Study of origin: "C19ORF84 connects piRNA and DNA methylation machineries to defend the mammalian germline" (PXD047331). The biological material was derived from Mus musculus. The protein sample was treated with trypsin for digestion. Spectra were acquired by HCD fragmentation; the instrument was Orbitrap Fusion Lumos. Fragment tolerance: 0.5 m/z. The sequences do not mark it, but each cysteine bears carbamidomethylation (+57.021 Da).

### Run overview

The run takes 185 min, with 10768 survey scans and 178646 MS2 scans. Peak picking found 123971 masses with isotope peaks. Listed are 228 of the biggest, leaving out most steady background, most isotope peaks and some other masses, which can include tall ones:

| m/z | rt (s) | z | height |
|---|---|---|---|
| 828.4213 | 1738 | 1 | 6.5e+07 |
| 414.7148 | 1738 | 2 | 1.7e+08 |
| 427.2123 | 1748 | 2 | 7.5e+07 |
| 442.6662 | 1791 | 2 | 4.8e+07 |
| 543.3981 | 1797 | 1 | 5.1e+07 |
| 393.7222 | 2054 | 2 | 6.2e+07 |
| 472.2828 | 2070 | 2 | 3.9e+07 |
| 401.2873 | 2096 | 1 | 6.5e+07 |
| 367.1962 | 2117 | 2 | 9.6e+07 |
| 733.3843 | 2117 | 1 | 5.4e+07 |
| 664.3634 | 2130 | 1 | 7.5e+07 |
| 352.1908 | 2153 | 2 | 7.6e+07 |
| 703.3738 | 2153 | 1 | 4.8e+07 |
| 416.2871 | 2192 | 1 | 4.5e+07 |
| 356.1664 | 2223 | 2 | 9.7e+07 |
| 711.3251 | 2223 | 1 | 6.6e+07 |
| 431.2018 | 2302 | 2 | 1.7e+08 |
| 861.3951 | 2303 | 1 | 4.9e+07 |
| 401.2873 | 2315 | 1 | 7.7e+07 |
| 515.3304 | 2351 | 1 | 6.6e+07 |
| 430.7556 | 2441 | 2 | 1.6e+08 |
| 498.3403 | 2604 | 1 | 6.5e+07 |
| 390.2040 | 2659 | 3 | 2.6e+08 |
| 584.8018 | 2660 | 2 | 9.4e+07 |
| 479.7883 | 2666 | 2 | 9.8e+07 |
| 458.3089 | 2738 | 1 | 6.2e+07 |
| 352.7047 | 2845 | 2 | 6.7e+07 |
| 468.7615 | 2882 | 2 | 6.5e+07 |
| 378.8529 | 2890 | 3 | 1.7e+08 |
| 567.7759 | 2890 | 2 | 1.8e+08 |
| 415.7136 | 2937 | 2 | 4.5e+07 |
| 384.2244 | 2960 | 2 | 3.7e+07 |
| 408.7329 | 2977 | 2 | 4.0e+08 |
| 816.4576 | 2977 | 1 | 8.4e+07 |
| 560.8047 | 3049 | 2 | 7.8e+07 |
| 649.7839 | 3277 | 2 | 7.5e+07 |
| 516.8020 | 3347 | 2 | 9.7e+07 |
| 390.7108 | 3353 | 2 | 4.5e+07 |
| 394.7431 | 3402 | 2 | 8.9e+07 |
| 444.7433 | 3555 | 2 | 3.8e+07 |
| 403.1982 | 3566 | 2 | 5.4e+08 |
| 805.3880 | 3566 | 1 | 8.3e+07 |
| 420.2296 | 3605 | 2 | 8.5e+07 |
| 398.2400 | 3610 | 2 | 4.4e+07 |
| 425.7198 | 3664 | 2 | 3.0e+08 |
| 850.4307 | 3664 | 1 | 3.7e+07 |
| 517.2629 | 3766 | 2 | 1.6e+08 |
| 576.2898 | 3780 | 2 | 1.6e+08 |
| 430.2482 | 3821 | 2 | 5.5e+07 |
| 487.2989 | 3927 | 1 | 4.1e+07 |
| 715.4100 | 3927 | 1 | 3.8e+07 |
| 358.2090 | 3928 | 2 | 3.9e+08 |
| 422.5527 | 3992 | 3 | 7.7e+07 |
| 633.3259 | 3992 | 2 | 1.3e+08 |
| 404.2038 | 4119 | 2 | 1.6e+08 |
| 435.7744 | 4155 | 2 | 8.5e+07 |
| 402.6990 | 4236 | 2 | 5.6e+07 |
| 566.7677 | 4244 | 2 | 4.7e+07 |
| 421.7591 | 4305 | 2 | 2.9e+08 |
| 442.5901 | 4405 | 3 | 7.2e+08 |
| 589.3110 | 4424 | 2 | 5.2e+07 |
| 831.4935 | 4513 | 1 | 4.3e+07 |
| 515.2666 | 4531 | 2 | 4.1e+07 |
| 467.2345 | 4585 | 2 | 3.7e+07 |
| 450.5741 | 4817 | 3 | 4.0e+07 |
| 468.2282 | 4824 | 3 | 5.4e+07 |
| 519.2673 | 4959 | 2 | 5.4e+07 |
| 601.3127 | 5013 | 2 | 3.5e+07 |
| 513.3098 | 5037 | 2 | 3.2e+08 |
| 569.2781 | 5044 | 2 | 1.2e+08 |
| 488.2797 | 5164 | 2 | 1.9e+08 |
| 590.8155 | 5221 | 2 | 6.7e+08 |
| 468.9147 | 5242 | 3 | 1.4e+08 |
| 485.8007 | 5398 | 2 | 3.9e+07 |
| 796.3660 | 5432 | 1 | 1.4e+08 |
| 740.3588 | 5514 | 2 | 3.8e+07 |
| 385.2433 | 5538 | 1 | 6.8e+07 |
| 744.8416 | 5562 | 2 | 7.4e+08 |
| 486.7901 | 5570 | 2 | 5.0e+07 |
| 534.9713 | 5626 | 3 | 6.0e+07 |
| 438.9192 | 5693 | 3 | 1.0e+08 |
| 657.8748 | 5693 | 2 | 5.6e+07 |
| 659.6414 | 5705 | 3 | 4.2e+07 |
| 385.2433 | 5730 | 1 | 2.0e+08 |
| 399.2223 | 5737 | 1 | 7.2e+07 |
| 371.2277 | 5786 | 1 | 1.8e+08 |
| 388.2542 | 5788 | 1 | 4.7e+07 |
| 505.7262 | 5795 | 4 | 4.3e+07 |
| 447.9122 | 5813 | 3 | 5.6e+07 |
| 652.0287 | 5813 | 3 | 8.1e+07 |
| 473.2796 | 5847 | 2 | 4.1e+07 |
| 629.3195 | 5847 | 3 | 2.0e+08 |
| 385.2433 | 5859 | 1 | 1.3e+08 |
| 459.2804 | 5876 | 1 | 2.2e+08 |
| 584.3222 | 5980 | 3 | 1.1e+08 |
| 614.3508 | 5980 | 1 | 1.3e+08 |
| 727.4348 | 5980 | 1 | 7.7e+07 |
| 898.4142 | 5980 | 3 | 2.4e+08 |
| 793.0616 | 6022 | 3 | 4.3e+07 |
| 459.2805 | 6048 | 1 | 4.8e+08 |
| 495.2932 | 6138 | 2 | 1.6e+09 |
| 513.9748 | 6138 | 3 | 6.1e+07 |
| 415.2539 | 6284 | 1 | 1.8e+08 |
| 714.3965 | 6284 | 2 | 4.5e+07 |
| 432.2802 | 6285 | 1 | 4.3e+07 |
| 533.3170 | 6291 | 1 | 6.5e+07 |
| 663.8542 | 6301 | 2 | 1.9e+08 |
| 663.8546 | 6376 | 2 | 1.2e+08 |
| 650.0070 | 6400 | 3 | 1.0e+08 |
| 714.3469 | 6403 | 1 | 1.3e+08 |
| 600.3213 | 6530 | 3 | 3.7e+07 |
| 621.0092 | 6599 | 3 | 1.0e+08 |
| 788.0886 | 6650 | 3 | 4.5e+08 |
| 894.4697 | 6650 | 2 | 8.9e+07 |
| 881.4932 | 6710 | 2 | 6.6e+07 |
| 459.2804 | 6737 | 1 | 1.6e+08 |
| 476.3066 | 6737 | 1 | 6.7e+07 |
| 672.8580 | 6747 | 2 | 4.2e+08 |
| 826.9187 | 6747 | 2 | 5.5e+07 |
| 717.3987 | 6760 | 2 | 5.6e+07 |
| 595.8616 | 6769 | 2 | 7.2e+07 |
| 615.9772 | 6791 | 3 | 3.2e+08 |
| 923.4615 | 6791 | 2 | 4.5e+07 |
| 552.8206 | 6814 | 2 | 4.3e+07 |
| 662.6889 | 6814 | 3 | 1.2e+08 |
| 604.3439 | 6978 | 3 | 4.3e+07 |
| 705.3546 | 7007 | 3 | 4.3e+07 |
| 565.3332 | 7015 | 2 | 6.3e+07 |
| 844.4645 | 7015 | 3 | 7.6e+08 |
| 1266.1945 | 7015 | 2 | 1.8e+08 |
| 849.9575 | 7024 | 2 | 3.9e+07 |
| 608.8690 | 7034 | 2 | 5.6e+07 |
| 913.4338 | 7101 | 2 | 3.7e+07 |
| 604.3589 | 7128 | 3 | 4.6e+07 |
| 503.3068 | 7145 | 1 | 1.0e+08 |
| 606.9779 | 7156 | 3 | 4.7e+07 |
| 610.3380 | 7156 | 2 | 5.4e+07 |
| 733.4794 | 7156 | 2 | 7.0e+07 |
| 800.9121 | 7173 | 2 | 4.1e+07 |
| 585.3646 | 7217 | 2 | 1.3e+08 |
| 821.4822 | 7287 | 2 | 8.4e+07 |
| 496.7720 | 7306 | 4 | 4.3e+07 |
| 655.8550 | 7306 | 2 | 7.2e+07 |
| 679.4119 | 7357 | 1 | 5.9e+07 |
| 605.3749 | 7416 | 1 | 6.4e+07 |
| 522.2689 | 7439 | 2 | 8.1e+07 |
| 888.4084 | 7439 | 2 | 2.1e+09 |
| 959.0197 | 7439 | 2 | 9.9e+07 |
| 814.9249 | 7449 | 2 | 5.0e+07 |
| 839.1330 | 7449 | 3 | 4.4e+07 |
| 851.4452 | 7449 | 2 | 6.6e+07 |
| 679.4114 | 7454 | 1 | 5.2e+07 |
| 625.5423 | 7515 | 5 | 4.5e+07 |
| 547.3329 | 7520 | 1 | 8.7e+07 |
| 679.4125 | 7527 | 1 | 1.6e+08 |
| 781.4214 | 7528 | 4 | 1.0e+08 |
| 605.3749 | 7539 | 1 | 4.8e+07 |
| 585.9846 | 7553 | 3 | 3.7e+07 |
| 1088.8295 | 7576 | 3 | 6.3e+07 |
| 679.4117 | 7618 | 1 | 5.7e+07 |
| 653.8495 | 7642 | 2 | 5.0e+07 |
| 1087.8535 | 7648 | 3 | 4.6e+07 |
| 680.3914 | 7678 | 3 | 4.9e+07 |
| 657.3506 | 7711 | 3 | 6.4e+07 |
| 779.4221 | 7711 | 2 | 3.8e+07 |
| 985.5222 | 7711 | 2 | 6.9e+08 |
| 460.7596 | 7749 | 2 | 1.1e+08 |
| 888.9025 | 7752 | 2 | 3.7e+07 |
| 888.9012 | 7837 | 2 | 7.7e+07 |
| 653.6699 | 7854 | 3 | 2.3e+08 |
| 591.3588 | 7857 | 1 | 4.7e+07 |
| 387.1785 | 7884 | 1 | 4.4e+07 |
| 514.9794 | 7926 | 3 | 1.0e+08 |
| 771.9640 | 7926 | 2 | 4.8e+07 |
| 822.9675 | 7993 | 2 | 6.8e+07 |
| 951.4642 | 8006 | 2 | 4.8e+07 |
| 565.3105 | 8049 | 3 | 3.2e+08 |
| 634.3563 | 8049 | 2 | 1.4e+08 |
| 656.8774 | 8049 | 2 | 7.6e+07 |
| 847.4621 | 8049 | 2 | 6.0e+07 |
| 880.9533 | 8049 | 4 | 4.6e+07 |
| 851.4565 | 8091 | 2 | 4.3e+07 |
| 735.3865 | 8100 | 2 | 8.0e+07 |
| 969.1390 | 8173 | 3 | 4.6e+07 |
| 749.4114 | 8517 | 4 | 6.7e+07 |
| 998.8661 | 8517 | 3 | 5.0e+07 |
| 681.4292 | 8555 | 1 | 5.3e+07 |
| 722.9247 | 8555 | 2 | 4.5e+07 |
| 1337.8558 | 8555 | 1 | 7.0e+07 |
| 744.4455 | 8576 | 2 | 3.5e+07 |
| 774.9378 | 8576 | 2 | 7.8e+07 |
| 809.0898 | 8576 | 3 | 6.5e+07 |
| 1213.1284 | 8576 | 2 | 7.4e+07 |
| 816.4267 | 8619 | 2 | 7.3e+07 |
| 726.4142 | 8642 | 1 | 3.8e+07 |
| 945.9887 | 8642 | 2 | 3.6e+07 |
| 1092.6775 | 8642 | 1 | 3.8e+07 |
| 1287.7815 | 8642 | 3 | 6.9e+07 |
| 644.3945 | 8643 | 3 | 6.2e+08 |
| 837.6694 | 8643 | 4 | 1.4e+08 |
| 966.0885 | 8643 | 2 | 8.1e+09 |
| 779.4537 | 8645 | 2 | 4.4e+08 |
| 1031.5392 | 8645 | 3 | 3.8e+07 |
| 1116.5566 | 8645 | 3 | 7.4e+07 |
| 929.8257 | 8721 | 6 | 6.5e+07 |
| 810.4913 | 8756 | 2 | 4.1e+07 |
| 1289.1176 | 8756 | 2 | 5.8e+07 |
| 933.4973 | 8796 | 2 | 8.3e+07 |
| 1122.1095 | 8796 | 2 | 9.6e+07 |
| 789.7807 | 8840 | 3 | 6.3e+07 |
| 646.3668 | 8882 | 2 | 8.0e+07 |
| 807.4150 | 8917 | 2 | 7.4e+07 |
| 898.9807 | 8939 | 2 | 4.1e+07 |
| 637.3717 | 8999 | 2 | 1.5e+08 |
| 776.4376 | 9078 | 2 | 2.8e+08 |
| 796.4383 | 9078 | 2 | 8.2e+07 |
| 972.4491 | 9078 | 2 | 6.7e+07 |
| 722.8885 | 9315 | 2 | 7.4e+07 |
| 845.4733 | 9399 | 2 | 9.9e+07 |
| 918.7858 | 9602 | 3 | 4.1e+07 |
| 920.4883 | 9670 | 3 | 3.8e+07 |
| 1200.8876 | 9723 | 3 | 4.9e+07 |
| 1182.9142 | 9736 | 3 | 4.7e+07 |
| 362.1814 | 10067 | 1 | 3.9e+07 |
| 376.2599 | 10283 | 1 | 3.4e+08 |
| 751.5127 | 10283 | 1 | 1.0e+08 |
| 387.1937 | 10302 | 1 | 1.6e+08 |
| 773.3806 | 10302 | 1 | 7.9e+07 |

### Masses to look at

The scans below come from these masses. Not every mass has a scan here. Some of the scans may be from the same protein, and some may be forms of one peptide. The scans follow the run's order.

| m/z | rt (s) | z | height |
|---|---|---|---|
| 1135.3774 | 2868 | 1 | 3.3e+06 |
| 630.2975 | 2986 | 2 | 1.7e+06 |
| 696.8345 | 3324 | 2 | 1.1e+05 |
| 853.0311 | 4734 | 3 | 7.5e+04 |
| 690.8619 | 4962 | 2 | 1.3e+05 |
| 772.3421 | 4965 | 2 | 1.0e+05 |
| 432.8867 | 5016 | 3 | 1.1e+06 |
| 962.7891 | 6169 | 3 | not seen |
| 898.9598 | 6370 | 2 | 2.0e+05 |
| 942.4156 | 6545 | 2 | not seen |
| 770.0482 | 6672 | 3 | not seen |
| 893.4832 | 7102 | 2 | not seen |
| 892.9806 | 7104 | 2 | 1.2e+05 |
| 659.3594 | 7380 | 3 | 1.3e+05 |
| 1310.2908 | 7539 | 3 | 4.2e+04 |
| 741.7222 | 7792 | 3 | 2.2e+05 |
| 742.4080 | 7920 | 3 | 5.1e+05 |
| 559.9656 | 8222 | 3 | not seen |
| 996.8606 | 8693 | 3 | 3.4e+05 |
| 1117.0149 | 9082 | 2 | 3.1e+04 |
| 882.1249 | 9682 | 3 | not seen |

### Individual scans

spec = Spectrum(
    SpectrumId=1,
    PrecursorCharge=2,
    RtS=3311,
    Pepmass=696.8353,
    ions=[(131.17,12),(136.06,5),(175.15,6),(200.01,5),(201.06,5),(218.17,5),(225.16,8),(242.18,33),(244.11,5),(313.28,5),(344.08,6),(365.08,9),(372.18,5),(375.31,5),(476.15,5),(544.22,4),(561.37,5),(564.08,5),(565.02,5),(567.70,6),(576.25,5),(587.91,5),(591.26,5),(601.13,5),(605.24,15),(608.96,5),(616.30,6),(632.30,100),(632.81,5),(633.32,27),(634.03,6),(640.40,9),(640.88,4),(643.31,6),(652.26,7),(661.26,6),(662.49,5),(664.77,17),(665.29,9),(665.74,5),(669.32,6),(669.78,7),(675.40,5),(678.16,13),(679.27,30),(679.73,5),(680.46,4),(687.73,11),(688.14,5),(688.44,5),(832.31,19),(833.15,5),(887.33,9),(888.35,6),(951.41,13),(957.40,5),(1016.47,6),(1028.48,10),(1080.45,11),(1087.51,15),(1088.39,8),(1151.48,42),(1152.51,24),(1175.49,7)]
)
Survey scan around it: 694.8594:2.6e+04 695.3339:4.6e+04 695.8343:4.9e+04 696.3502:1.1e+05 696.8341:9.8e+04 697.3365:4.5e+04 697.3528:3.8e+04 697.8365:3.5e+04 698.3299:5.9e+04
Putative peptide: LQAEM[+15.9949]SRPVM[+15.9949]QA - 99%
Source protein: Nitric oxide synthase-interacting protein (Nosip, Q9D6T0)
Matched peaks: [(200.01, "y2-H2O"), (218.17, "y2"), (225.16, "b2-NH3"), (242.18, "b2"), (313.28, "b3"), (365.08, "y3"), (476.15, "y8++"), (544.22, "y5-NH3"), (576.25, "y10++"), (640.40, "y11++"), (687.73, "prec-H2O++"), (832.31, "b7"), (833.15, "b7 isotope"), (951.41, "y8"), (1028.48, "b9"), (1080.45, "y9"), (1151.48, "y10"), (1152.51, "y10 isotope"), (1175.49, "b10")]

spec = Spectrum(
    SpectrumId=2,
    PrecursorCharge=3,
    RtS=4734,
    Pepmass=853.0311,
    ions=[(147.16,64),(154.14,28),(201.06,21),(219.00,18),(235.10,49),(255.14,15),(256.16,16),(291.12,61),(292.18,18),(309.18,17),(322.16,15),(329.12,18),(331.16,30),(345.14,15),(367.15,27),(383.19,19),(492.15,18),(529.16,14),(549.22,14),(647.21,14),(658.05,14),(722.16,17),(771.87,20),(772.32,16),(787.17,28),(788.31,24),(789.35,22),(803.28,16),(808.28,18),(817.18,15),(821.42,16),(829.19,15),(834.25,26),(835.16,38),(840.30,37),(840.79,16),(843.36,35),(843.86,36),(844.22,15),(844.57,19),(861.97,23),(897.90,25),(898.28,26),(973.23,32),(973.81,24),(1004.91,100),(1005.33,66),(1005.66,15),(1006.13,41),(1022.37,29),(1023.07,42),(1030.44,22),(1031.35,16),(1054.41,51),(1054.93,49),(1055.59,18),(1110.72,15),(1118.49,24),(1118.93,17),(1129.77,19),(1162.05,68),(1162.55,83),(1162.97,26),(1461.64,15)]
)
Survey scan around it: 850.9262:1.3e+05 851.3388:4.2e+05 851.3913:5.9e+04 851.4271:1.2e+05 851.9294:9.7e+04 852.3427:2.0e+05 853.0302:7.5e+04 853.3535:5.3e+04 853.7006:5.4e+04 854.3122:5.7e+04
Putative peptide: SM[+15.9949]SQVDVDSGIENM[+15.9949]EVDENDRR - 90%
Source protein: Ubiquitin conjugation factor E4 B (Ube4b, Q9ES00)
Matched peaks: [(235.10, "b2"), (322.16, "b3"), (331.16, "y2"), (345.14, "y5++"), (549.22, "b5"), (647.21, "b6-NH3 or y10++"), (840.30, "y14++"), (898.28, "y15++"), (1004.91, "y17++"), (1022.37, "b10"), (1054.41, "y18++"), (1118.49, "y19++"), (1162.05, "y20++")]

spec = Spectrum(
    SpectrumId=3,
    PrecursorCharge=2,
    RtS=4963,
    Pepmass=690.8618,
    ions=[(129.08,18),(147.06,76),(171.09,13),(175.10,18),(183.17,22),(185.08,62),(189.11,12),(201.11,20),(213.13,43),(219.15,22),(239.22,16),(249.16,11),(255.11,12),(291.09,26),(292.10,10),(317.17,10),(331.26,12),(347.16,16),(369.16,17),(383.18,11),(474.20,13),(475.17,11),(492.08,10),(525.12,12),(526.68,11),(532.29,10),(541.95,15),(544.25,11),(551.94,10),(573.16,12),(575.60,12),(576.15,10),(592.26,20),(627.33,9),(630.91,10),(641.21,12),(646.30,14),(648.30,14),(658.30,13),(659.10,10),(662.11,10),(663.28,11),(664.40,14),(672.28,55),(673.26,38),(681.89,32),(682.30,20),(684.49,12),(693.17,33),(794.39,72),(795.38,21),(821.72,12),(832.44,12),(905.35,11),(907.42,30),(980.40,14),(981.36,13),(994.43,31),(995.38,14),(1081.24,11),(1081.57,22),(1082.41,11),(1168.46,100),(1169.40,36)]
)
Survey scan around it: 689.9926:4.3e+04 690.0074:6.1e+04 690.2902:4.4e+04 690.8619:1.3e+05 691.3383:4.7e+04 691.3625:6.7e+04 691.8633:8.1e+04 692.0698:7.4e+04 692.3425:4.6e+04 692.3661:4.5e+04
Putative peptide: VLSSSLTTGCSLR - 99%
Source protein: N-alpha-acetyltransferase 30 (Naa30, B7ZWG0)
Matched peaks: [(175.10, "y1"), (185.08, "a2"), (213.13, "b2"), (347.16, "y6++"), (369.16, "b4-H2O"), (474.20, "b5"), (592.26, "y5"), (681.89, "prec-H2O++"), (693.17, "y6"), (794.39, "y7"), (795.38, "y7 isotope"), (907.42, "y8"), (994.43, "y9"), (995.38, "y9 isotope"), (1081.57, "y10"), (1082.41, "y10 isotope"), (1168.46, "y11"), (1169.40, "y11 isotope")]

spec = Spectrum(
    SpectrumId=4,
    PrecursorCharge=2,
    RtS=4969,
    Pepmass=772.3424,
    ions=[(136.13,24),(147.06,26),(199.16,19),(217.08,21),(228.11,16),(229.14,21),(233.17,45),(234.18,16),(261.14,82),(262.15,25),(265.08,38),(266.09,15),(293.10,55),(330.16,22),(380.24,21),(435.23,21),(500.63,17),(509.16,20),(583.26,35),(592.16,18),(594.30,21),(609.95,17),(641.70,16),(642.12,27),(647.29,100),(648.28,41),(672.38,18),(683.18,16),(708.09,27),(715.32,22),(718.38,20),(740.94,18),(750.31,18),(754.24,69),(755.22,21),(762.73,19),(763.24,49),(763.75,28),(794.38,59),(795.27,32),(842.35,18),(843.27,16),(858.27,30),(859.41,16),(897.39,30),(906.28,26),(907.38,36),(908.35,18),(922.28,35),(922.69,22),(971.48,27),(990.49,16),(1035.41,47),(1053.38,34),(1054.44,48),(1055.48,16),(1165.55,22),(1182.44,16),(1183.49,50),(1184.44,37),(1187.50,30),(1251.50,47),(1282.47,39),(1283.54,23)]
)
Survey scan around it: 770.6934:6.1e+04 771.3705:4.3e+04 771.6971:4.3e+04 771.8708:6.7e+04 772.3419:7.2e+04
Putative peptide: YESELQM[+15.9949]PDIM[+15.9949]R - 99%
Source protein: N-alpha-acetyltransferase 30 (Naa30, B7ZWG0)
Matched peaks: [(265.08, "a2"), (293.10, "b2"), (380.24, "b3"), (435.23, "y3"), (509.16, "b4"), (583.26, "y9++"), (594.30, "a5"), (647.29, "y5"), (648.28, "y5 isotope"), (750.31, "b6"), (763.24, "prec-H2O++"), (794.38, "y6"), (795.27, "y6 isotope"), (897.39, "b7"), (922.28, "y7"), (1035.41, "y8"), (1251.50, "y10")]

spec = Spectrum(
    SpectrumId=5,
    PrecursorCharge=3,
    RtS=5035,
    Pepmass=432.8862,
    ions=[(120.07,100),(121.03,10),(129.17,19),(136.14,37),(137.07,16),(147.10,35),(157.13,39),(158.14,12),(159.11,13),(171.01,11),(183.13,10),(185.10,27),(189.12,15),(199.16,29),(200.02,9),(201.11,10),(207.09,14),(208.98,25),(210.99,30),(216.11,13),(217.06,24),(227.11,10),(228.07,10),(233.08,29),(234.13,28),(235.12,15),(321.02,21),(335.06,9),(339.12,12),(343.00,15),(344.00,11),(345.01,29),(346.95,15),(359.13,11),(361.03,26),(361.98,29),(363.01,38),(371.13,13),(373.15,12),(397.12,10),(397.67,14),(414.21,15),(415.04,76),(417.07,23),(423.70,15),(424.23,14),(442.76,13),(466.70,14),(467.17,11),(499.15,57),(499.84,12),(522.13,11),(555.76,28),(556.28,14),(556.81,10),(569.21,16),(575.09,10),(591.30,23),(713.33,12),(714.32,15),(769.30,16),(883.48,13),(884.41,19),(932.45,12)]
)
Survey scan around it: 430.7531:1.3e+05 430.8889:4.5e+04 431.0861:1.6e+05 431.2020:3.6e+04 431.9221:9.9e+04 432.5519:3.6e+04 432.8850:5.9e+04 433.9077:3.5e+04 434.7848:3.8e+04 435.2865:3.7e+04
Putative peptide: unassigned

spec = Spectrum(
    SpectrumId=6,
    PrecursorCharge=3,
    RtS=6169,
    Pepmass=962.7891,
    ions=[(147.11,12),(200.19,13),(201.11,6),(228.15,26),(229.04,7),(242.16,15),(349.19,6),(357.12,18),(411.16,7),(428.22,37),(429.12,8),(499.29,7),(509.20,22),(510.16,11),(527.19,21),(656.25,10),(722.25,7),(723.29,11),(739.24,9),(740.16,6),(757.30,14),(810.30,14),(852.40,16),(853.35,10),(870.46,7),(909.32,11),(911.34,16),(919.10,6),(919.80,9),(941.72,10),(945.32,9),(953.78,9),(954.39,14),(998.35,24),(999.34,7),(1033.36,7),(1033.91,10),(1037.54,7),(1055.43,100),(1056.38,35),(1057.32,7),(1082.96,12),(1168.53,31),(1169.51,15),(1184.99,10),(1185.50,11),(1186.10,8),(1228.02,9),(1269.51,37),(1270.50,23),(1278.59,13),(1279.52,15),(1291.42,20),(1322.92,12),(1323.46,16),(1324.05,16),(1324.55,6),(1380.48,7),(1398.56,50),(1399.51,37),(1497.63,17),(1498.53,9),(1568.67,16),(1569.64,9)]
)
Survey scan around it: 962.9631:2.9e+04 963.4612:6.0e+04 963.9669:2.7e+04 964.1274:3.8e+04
Putative peptide: LQEM[+15.9949]GFVDM[+15.9949]GPENKPLSLQETYEAK - 90%
Source protein: Septin-10 (Septin10, Q8C650)
Matched peaks: [(147.11, "y1"), (200.19, "y2-H2O"), (242.16, "b2"), (411.16, "b7++"), (723.29, "y6-NH3"), (953.78, "b17++"), (1033.91, "y18++"), (1055.43, "a9"), (1082.96, "y19++"), (1185.50, "y21++"), (1278.59, "y11"), (1323.46, "y23++")]

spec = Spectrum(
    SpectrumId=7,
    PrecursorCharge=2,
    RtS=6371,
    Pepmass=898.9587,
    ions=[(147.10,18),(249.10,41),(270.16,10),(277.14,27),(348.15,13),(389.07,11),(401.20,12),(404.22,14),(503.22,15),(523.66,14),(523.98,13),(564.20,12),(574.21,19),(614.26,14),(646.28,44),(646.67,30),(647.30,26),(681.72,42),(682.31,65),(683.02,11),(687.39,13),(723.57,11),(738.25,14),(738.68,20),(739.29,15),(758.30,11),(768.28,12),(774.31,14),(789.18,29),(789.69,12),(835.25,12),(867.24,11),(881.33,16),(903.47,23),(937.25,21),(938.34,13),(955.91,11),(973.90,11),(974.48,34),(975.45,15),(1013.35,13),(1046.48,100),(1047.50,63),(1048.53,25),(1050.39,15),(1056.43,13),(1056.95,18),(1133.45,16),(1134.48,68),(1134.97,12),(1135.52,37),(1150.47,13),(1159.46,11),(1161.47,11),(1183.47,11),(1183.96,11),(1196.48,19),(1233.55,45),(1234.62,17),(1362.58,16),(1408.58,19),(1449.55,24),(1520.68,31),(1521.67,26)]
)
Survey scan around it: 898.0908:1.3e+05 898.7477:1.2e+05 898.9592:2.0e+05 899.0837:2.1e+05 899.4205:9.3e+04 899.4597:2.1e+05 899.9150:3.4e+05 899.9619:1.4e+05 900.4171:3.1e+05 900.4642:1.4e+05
Putative peptide: YIASEVCAESIAVGTVK - 99%
Source protein: DNA (cytosine-5)-methyltransferase 3B (Dnmt3b, O88509) (or a close relative)
Matched peaks: [(147.10, "y1"), (249.10, "a2"), (277.14, "b2"), (348.15, "b3"), (404.22, "y4"), (503.22, "y5"), (564.20, "b5"), (574.21, "y6"), (682.31, "y13++"), (687.39, "y7"), (774.31, "y8"), (903.47, "y9"), (974.48, "y10"), (975.45, "y10 isotope"), (1134.48, "y11"), (1233.55, "y12"), (1234.62, "y12 isotope"), (1362.58, "y13"), (1449.55, "y14"), (1520.68, "y15"), (1521.67, "y15 isotope")]

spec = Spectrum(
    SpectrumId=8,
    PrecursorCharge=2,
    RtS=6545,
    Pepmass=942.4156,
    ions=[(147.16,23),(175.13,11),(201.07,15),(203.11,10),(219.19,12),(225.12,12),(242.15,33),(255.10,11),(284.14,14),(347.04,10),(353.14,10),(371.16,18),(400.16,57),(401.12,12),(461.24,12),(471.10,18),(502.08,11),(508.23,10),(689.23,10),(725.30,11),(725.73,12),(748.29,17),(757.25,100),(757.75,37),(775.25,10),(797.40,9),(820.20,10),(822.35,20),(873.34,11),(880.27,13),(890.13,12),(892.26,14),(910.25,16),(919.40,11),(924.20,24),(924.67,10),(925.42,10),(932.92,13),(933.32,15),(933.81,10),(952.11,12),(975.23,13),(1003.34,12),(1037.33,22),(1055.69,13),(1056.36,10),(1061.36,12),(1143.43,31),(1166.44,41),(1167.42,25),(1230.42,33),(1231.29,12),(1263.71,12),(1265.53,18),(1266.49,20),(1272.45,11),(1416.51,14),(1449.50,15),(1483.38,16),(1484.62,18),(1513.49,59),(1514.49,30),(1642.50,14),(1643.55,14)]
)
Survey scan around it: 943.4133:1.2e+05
Putative peptide: LQEPWSCYM[+15.9949]CLPQR - 99%
Source protein: DNA (cytosine-5)-methyltransferase 3B (Dnmt3b, O88509) (or a close relative)
Matched peaks: [(175.13, "y1"), (225.12, "b2-NH3"), (242.15, "b2"), (353.14, "b3-H2O"), (371.16, "b3"), (400.16, "y3"), (401.12, "y3 isotope"), (757.25, "y11++"), (820.20, "y6"), (873.34, "a7"), (933.32, "prec-H2O++"), (1143.43, "y8"), (1230.42, "y9"), (1231.29, "y9 isotope"), (1416.51, "y10"), (1484.62, "b11"), (1513.49, "y11"), (1514.49, "y11 isotope"), (1642.50, "y12"), (1643.55, "y12 isotope")]

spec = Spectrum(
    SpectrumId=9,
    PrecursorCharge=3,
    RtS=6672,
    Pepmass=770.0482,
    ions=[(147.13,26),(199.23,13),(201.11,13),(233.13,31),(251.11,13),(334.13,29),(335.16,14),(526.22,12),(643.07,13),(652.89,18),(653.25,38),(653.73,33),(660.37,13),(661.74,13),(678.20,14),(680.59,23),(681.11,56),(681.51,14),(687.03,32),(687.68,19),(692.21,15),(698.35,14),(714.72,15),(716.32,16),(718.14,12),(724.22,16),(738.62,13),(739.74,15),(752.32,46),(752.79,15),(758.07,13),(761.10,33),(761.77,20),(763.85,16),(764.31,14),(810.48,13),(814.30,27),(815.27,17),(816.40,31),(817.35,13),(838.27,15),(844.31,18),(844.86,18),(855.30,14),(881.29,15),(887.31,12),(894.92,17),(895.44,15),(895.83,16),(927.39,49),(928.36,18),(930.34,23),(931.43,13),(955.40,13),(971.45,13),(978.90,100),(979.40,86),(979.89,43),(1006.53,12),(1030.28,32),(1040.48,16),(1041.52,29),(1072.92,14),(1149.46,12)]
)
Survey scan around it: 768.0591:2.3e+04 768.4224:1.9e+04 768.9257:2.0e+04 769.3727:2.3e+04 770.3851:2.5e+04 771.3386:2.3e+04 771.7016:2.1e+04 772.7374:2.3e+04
Putative peptide: YSTPATLEQNYIICELHQK - 99%
Source protein: Probable ATP-dependent RNA helicase DDX10 (Ddx10, Q80Y44)
Matched peaks: [(147.13, "y1"), (251.11, "b2"), (334.13, "b3-H2O"), (653.25, "y16+++"), (687.03, "y17+++"), (716.32, "b7-H2O"), (764.31, "prec-H2O+++"), (814.30, "y6"), (815.27, "y6 isotope"), (844.31, "y13++"), (894.92, "y14++"), (927.39, "y7"), (928.36, "y7 isotope"), (930.34, "y15++"), (978.90, "y16++"), (1040.48, "y8")]

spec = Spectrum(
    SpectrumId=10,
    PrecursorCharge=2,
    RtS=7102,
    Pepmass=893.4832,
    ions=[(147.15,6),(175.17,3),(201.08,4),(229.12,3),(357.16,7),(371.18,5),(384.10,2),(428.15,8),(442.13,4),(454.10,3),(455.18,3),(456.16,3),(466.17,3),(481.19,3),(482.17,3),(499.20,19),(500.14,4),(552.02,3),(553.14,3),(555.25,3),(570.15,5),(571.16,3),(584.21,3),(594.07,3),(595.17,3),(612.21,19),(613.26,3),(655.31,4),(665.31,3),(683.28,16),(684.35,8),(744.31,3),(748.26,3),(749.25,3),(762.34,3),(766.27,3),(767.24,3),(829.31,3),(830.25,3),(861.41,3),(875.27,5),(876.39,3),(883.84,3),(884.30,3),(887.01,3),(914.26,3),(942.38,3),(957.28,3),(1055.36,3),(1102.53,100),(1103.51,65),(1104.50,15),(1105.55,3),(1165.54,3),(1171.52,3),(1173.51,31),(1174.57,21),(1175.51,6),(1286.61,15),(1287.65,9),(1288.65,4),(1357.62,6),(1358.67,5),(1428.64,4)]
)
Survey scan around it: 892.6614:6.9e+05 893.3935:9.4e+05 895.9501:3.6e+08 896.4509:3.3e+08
Putative peptide: DLQAALAPGSLATTAAGTR as its M+1 isotope - 99%
Source protein: GTP-binding protein RAD (Rrad, O88667)
Matched peaks: [(175.17, "y1"), (201.08, "a2"), (229.12, "b2"), (357.16, "b3"), (428.15, "b4"), (481.19, "b5-H2O"), (482.17, "b5-NH3"), (499.20, "b5"), (500.14, "b5 isotope"), (584.21, "a6"), (595.17, "b6-NH3"), (612.21, "b6"), (613.26, "b6 isotope"), (655.31, "a7"), (665.31, "b7-H2O"), (683.28, "b7"), (684.35, "b7 isotope"), (748.26, "y8"), (762.34, "b8-H2O"), (861.41, "y9"), (1102.53, "y12"), (1103.51, "y12 isotope"), (1173.51, "y13"), (1174.57, "y13 isotope"), (1286.61, "y14"), (1287.65, "y14 isotope"), (1357.62, "y15"), (1358.67, "y15 isotope"), (1428.64, "y16")]

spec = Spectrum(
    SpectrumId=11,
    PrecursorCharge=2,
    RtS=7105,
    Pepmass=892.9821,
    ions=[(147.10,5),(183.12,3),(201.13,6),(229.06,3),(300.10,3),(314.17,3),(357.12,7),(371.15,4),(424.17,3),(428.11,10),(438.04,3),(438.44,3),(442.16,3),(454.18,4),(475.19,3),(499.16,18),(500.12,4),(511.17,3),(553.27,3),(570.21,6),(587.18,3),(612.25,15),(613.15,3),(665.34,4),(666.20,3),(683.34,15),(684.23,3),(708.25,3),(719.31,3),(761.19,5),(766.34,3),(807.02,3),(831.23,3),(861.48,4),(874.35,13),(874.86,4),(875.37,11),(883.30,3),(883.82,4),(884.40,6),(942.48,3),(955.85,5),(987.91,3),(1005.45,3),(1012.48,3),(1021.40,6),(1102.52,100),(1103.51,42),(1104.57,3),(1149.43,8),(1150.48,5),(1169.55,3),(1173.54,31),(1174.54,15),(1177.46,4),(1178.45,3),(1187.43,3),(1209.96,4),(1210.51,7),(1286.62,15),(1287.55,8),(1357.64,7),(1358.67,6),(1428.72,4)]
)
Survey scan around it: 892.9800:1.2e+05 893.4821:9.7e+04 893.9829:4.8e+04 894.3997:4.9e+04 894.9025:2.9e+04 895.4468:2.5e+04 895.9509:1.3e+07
Putative peptide: DLQAALAPGSLATTAAGTR - 99%
Source protein: GTP-binding protein RAD (Rrad, O88667)
Matched peaks: [(201.13, "a2"), (229.06, "b2"), (357.12, "b3"), (428.11, "b4"), (475.19, "y5"), (499.16, "b5"), (500.12, "b5 isotope"), (612.25, "b6"), (613.15, "b6 isotope"), (665.34, "b7-H2O"), (683.34, "b7"), (684.23, "b7 isotope"), (861.48, "y9"), (1005.45, "y11"), (1102.52, "y12"), (1103.51, "y12 isotope"), (1173.54, "y13"), (1174.54, "y13 isotope"), (1286.62, "y14"), (1287.55, "y14 isotope"), (1357.64, "y15"), (1358.67, "y15 isotope"), (1428.72, "y16")]

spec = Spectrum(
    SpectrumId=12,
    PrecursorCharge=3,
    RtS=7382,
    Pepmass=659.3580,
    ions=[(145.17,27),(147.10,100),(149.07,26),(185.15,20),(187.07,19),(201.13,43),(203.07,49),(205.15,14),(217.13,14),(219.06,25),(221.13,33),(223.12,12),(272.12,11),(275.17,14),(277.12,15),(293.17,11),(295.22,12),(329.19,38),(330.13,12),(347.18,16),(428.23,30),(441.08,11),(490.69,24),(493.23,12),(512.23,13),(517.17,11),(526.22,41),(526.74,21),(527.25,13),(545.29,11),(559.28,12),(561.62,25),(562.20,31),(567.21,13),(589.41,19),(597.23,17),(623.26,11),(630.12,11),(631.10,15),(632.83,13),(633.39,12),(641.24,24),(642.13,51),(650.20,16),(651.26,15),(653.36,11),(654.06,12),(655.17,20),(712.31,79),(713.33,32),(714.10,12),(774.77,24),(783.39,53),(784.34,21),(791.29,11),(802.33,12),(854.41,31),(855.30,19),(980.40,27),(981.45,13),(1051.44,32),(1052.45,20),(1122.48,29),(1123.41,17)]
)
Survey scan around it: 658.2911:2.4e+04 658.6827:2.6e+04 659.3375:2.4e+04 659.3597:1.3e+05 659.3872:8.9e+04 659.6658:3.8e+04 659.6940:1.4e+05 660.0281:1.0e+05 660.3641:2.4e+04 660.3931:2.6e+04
Putative peptide: DTVITHELAAAAAGNLVGPR - 98%
Source protein: Steroidogenic acute regulatory protein, mitochondrial (Star, P51557)
Matched peaks: [(217.13, "b2"), (272.12, "y2"), (329.19, "y3"), (428.23, "y4"), (490.69, "b9++"), (512.23, "b5-H2O"), (526.22, "b10++"), (562.20, "b11++"), (597.23, "b12++"), (632.83, "b13++"), (653.36, "prec-H2O+++"), (655.17, "y6 or y14++"), (712.31, "y7"), (713.33, "y7 isotope"), (774.77, "b16++ or y16++"), (783.39, "y8"), (784.34, "y8 isotope"), (854.41, "y9"), (855.30, "y9 isotope"), (980.40, "b9"), (981.45, "b9 isotope"), (1051.44, "b10"), (1052.45, "b10 isotope"), (1122.48, "b11"), (1123.41, "b11 isotope")]

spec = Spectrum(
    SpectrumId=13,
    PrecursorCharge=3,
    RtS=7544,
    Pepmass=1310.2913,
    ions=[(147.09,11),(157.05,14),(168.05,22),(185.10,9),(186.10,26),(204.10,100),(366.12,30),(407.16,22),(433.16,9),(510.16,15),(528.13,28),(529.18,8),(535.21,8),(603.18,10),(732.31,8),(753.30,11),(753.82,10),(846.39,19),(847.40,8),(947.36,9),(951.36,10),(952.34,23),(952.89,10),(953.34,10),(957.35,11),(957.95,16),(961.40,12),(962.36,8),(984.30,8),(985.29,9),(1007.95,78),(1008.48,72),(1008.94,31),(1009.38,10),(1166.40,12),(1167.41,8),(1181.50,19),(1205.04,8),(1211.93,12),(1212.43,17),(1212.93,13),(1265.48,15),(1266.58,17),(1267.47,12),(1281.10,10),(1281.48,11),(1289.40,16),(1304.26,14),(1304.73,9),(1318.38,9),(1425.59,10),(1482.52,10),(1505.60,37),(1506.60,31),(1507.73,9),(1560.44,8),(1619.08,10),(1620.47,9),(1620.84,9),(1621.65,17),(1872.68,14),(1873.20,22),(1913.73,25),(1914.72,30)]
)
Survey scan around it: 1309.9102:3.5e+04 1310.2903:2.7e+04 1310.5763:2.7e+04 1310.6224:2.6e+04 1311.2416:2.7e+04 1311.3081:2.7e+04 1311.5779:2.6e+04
Putative peptide: SPPNAGYLVM[+15.9949]VSHGASAEEPPSLDPVQSFSQEAVNSGR as its M+1 isotope - 85%
Source protein: Chondroitin sulfate proteoglycan 4 (Cspg4, Q8VHY0)
Matched peaks: [(157.05, "a2 or y1-H2O"), (185.10, "b2"), (433.16, "y4"), (603.18, "y6"), (732.31, "y7"), (753.30, "y14++"), (947.36, "y9"), (957.35, "b19++"), (961.40, "y28+++"), (1007.95, "y19++"), (1181.50, "y11"), (1212.43, "b24++"), (1281.10, "y37+++"), (1505.60, "y14"), (1506.60, "y14 isotope"), (1620.47, "y15"), (1621.65, "y31++"), (1872.68, "y36++"), (1913.73, "b19"), (1914.72, "b19 isotope")]

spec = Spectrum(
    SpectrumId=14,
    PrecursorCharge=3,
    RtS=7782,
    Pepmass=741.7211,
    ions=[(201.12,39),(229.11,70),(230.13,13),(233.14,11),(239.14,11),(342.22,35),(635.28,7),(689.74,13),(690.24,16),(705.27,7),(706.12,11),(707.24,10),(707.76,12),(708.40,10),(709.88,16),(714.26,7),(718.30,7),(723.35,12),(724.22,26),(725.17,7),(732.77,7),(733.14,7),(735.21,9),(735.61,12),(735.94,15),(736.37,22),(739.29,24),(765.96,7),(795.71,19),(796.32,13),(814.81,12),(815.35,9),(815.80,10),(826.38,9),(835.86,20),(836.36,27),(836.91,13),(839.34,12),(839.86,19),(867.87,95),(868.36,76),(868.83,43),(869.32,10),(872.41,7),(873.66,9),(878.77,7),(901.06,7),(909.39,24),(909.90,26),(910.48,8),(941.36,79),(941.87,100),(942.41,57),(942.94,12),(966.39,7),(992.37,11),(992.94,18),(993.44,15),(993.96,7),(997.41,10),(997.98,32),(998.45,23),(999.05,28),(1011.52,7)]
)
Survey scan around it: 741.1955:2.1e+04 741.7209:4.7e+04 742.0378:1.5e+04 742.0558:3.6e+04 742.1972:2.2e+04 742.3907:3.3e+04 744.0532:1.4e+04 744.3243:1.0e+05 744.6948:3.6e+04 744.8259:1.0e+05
Putative peptide: DLLFGSIVAM[+15.9949]EEPTRPIYR - 90%
Source protein: Chondroitin sulfate proteoglycan 4 (Cspg4, Q8VHY0)
Matched peaks: [(201.12, "a2"), (229.11, "b2"), (342.22, "b3"), (690.24, "y11++"), (709.88, "b13++"), (735.94, "prec-H2O+++"), (739.29, "y12++"), (796.32, "y13++"), (839.86, "y14++"), (867.87, "y15++"), (941.87, "y16++"), (997.98, "y17++")]

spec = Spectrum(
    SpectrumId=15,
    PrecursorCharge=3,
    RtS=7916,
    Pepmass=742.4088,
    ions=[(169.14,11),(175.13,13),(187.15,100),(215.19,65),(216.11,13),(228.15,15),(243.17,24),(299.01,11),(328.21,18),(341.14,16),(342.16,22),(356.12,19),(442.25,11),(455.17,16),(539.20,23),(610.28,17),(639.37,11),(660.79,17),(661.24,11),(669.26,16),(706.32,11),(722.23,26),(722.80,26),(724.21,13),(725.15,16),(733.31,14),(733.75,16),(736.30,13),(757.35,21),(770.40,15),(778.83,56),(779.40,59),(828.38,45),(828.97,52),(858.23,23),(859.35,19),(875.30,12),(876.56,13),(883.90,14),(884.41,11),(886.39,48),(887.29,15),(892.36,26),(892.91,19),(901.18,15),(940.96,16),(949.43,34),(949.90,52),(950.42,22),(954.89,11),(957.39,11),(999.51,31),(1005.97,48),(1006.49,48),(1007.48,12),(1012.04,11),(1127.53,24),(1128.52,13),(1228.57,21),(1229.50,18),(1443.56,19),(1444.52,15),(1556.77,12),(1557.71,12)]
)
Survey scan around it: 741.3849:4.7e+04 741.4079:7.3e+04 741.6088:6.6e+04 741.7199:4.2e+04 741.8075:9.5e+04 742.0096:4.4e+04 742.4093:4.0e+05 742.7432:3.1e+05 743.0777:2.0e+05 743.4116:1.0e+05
Putative peptide: TIINQVLSQTQIEFANHLR - 99%
Source protein: Steroidogenic acute regulatory protein, mitochondrial (Star, P51557)
Matched peaks: [(175.13, "y1"), (187.15, "a2"), (215.19, "b2"), (328.21, "b3"), (442.25, "b4"), (539.20, "y4"), (610.28, "y5"), (669.26, "b6"), (722.80, "y12++"), (736.30, "prec-H2O+++"), (757.35, "y6"), (779.40, "y13++"), (828.38, "y14++"), (886.39, "y7"), (887.29, "y7 isotope"), (892.91, "y15++"), (901.18, "b16++"), (949.90, "y16++"), (999.51, "y8"), (1005.97, "y17++"), (1127.53, "y9"), (1128.52, "y9 isotope"), (1228.57, "y10"), (1229.50, "y10 isotope"), (1443.56, "y12"), (1444.52, "y12 isotope"), (1556.77, "y13"), (1557.71, "y13 isotope")]

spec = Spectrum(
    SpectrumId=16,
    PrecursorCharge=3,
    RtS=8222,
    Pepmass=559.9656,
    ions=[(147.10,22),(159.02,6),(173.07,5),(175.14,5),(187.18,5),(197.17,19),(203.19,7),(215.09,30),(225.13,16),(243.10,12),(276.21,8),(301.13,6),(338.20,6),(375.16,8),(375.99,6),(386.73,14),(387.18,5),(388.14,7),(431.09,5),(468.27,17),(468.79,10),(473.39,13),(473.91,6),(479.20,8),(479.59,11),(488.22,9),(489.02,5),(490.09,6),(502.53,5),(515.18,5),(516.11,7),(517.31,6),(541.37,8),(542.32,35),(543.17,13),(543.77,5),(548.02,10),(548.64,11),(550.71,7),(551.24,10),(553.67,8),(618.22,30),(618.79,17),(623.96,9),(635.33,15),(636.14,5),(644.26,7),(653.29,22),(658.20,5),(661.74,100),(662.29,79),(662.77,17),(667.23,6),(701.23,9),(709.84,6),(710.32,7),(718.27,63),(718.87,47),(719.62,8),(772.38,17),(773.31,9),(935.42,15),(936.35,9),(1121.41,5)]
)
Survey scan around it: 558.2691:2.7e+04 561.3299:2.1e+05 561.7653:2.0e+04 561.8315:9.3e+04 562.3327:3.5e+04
Putative peptide: ELLSNWYHFLVTR - 99%
Source protein: Nuclear pore complex protein Nup85 (Nup85, Q8R480)
Matched peaks: [(159.02, "W immonium"), (175.14, "y1"), (215.09, "a2"), (225.13, "b2-H2O"), (243.10, "b2"), (276.21, "y2"), (338.20, "b3-H2O"), (375.16, "y3"), (386.73, "y6++"), (468.27, "y7++"), (479.59, "y11+++"), (488.22, "y4"), (618.22, "y9++"), (635.33, "y5"), (636.14, "y5 isotope"), (661.74, "y10++"), (718.27, "y11++"), (772.38, "y6"), (773.31, "y6 isotope"), (935.42, "y7"), (936.35, "y7 isotope"), (1121.41, "y8")]

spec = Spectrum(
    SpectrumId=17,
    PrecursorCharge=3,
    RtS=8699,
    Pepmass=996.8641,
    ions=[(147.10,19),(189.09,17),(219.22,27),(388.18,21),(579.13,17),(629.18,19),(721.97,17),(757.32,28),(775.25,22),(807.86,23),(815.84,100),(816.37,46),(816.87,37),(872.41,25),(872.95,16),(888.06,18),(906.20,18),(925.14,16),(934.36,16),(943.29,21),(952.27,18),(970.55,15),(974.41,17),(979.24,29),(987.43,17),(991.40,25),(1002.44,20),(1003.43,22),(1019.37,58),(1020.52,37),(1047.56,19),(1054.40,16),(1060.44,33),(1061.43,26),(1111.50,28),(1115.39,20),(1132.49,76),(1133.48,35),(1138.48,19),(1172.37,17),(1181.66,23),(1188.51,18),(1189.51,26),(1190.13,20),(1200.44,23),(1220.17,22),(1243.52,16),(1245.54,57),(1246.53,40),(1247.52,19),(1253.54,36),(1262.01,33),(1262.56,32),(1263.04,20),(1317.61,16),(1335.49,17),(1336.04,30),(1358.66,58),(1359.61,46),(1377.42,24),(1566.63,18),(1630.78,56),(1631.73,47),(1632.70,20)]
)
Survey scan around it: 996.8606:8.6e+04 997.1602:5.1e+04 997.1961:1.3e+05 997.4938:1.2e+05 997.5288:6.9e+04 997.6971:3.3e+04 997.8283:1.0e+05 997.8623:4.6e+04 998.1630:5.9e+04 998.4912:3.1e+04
Putative peptide: YKEDGEALLILLPSEEQGM[+15.9949]VQQLLQK - 90%
Source protein: Probable ATP-dependent RNA helicase DDX10 (Ddx10, Q80Y44)
Matched peaks: [(147.10, "y1"), (388.18, "y3"), (629.18, "y5"), (757.32, "y6"), (775.25, "b7-H2O"), (815.84, "y14++"), (872.41, "y15++"), (906.20, "b8"), (1002.44, "b9-NH3"), (1003.43, "y8"), (1019.37, "b9"), (1020.52, "b9 isotope"), (1060.44, "y9"), (1061.43, "y9 isotope"), (1115.39, "b10-NH3"), (1132.49, "b10"), (1133.48, "b10 isotope"), (1188.51, "y10"), (1189.51, "y21-H2O++"), (1245.54, "b11"), (1246.53, "b11 isotope"), (1317.61, "y11"), (1358.66, "b12"), (1359.61, "b12 isotope"), (1630.78, "y14"), (1631.73, "y14 isotope")]

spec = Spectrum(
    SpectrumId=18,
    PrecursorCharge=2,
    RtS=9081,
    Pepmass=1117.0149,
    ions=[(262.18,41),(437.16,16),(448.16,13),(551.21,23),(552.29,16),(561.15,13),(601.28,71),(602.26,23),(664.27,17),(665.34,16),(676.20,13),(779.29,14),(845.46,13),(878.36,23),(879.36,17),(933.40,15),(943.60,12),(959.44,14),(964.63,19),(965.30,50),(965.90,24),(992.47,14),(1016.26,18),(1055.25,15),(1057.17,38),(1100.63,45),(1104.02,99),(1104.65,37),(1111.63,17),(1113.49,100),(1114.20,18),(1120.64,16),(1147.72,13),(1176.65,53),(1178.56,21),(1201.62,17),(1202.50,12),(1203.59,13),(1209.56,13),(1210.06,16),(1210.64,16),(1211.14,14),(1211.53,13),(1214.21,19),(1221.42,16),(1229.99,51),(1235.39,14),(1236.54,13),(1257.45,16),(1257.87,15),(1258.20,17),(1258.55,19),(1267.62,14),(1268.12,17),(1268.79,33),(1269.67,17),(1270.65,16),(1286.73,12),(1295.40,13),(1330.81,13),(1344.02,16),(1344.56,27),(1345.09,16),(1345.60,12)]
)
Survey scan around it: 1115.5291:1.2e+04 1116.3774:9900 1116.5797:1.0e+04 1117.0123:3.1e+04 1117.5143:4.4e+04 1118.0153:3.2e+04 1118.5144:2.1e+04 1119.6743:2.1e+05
Putative peptide: [+42.0106]-M[+15.9949]EELDCEPAVTWIPGVNSK - 85%
Source protein: Nuclear pore complex protein Nup85 (Nup85, Q8R480)
Matched peaks: [(448.16, "b3"), (561.15, "b4"), (601.28, "y6"), (602.26, "y6 isotope"), (676.20, "b5"), (965.30, "b7"), (1100.63, "y10"), (1268.79, "y12"), (1269.67, "y12 isotope")]

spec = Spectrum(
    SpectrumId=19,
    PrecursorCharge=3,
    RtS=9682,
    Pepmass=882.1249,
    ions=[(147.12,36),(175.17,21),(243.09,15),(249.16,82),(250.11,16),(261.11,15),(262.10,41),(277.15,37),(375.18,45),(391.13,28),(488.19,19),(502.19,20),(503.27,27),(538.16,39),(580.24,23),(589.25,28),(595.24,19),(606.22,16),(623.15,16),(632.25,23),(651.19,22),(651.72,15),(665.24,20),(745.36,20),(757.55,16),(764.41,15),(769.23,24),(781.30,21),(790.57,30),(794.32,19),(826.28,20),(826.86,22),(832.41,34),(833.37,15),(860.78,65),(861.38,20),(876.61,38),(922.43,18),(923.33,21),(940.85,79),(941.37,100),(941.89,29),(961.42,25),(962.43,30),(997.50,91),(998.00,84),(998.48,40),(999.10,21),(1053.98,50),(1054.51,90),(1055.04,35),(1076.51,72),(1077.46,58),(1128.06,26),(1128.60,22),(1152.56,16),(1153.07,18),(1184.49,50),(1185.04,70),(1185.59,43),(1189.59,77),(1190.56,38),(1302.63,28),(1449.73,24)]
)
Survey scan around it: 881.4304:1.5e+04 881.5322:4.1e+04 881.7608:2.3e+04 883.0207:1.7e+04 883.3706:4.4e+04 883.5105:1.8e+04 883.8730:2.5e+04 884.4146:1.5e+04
Putative peptide: YINM[+15.9949]LINDTTFLLDESLESLKR - 99%
Source protein: Ubiquitin conjugation factor E4 B (Ube4b, Q9ES00)
Matched peaks: [(175.17, "y1"), (249.16, "a2"), (277.15, "b2"), (391.13, "b3"), (503.27, "y4"), (538.16, "b4"), (595.24, "y10++"), (632.25, "y5"), (651.19, "b5"), (651.72, "y11++"), (745.36, "y6"), (764.41, "b6"), (826.86, "y14++"), (832.41, "y7"), (833.37, "y7 isotope"), (861.38, "b7-NH3"), (940.85, "y16++"), (961.42, "y8"), (997.50, "y17++"), (1054.51, "y18++"), (1076.51, "y9"), (1077.46, "y9 isotope"), (1128.06, "y19++"), (1185.04, "y20++"), (1189.59, "y10"), (1190.56, "y10 isotope"), (1302.63, "y11"), (1449.73, "y12")]

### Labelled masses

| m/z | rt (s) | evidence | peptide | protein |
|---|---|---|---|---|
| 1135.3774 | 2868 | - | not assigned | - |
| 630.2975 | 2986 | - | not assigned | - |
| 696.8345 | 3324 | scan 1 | LQAEM[+15.9949]SRPVM[+15.9949]QA | Nosip |
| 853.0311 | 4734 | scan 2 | SM[+15.9949]SQVDVDSGIENM[+15.9949]EVDENDRR | Ube4b |
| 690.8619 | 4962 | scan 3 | VLSSSLTTGCSLR | Naa30 |
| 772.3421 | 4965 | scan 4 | YESELQM[+15.9949]PDIM[+15.9949]R | Naa30 |
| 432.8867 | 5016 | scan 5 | not assigned | - |
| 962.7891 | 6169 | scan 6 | LQEM[+15.9949]GFVDM[+15.9949]GPENKPLSLQETYEAK | Septin10 |
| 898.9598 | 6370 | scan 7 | YIASEVCAESIAVGTVK | Dnmt3b (or a close relative) |
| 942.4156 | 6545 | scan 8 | LQEPWSCYM[+15.9949]CLPQR | Dnmt3b (or a close relative) |
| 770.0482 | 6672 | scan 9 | YSTPATLEQNYIICELHQK | Ddx10 |
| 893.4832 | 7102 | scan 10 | DLQAALAPGSLATTAAGTR as its M+1 isotope | Rrad |
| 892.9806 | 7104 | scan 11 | DLQAALAPGSLATTAAGTR | Rrad |
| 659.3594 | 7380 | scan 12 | DTVITHELAAAAAGNLVGPR | Star |
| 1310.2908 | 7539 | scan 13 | SPPNAGYLVM[+15.9949]VSHGASAEEPPSLDPVQSFSQEAVNSGR as its M+1 isotope | Cspg4 |
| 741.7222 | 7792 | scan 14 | DLLFGSIVAM[+15.9949]EEPTRPIYR | Cspg4 |
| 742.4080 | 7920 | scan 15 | TIINQVLSQTQIEFANHLR | Star |
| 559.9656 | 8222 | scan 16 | ELLSNWYHFLVTR | Nup85 |
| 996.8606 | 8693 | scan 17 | YKEDGEALLILLPSEEQGM[+15.9949]VQQLLQK | Ddx10 |
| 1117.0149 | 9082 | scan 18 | [+42.0106]-M[+15.9949]EELDCEPAVTWIPGVNSK | Nup85 |
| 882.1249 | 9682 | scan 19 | YINM[+15.9949]LINDTTFLLDESLESLKR | Ube4b |

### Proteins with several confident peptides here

- Scans 2 and 19: 2 peptides of Ubiquitin conjugation factor E4 B (Ube4b, Q9ES00). These scans cover residues 116-137 and 897-918 of its 1173 residues.
- Scans 3 and 4: 2 peptides of N-alpha-acetyltransferase 30 (Naa30, B7ZWG0). These scans cover residues 188-200 and 220-231 of its 364 residues.
- Scans 7 and 8: 2 peptides of DNA (cytosine-5)-methyltransferase 3B (Dnmt3b, O88509). These scans cover residues 523-536 and 607-623 of its 859 residues. Each could also come from a close relative.
- Scans 9 and 17: 2 peptides of Probable ATP-dependent RNA helicase DDX10 (Ddx10, Q80Y44). These scans cover residues 282-300 and 409-434 of its 875 residues.
- Scans 12 and 15: 2 peptides of Steroidogenic acute regulatory protein, mitochondrial (Star, P51557). These scans cover residues 162-181 and 253-271 of its 284 residues.
- Scans 13 and 14: 2 peptides of Chondroitin sulfate proteoglycan 4 (Cspg4, Q8VHY0). These scans cover residues 1067-1085 and 1285-1322 of its 2327 residues.
- Scans 16 and 18: 2 peptides of Nuclear pore complex protein Nup85 (Nup85, Q8R480). These scans cover residues 1-19 and 299-311 of its 656 residues.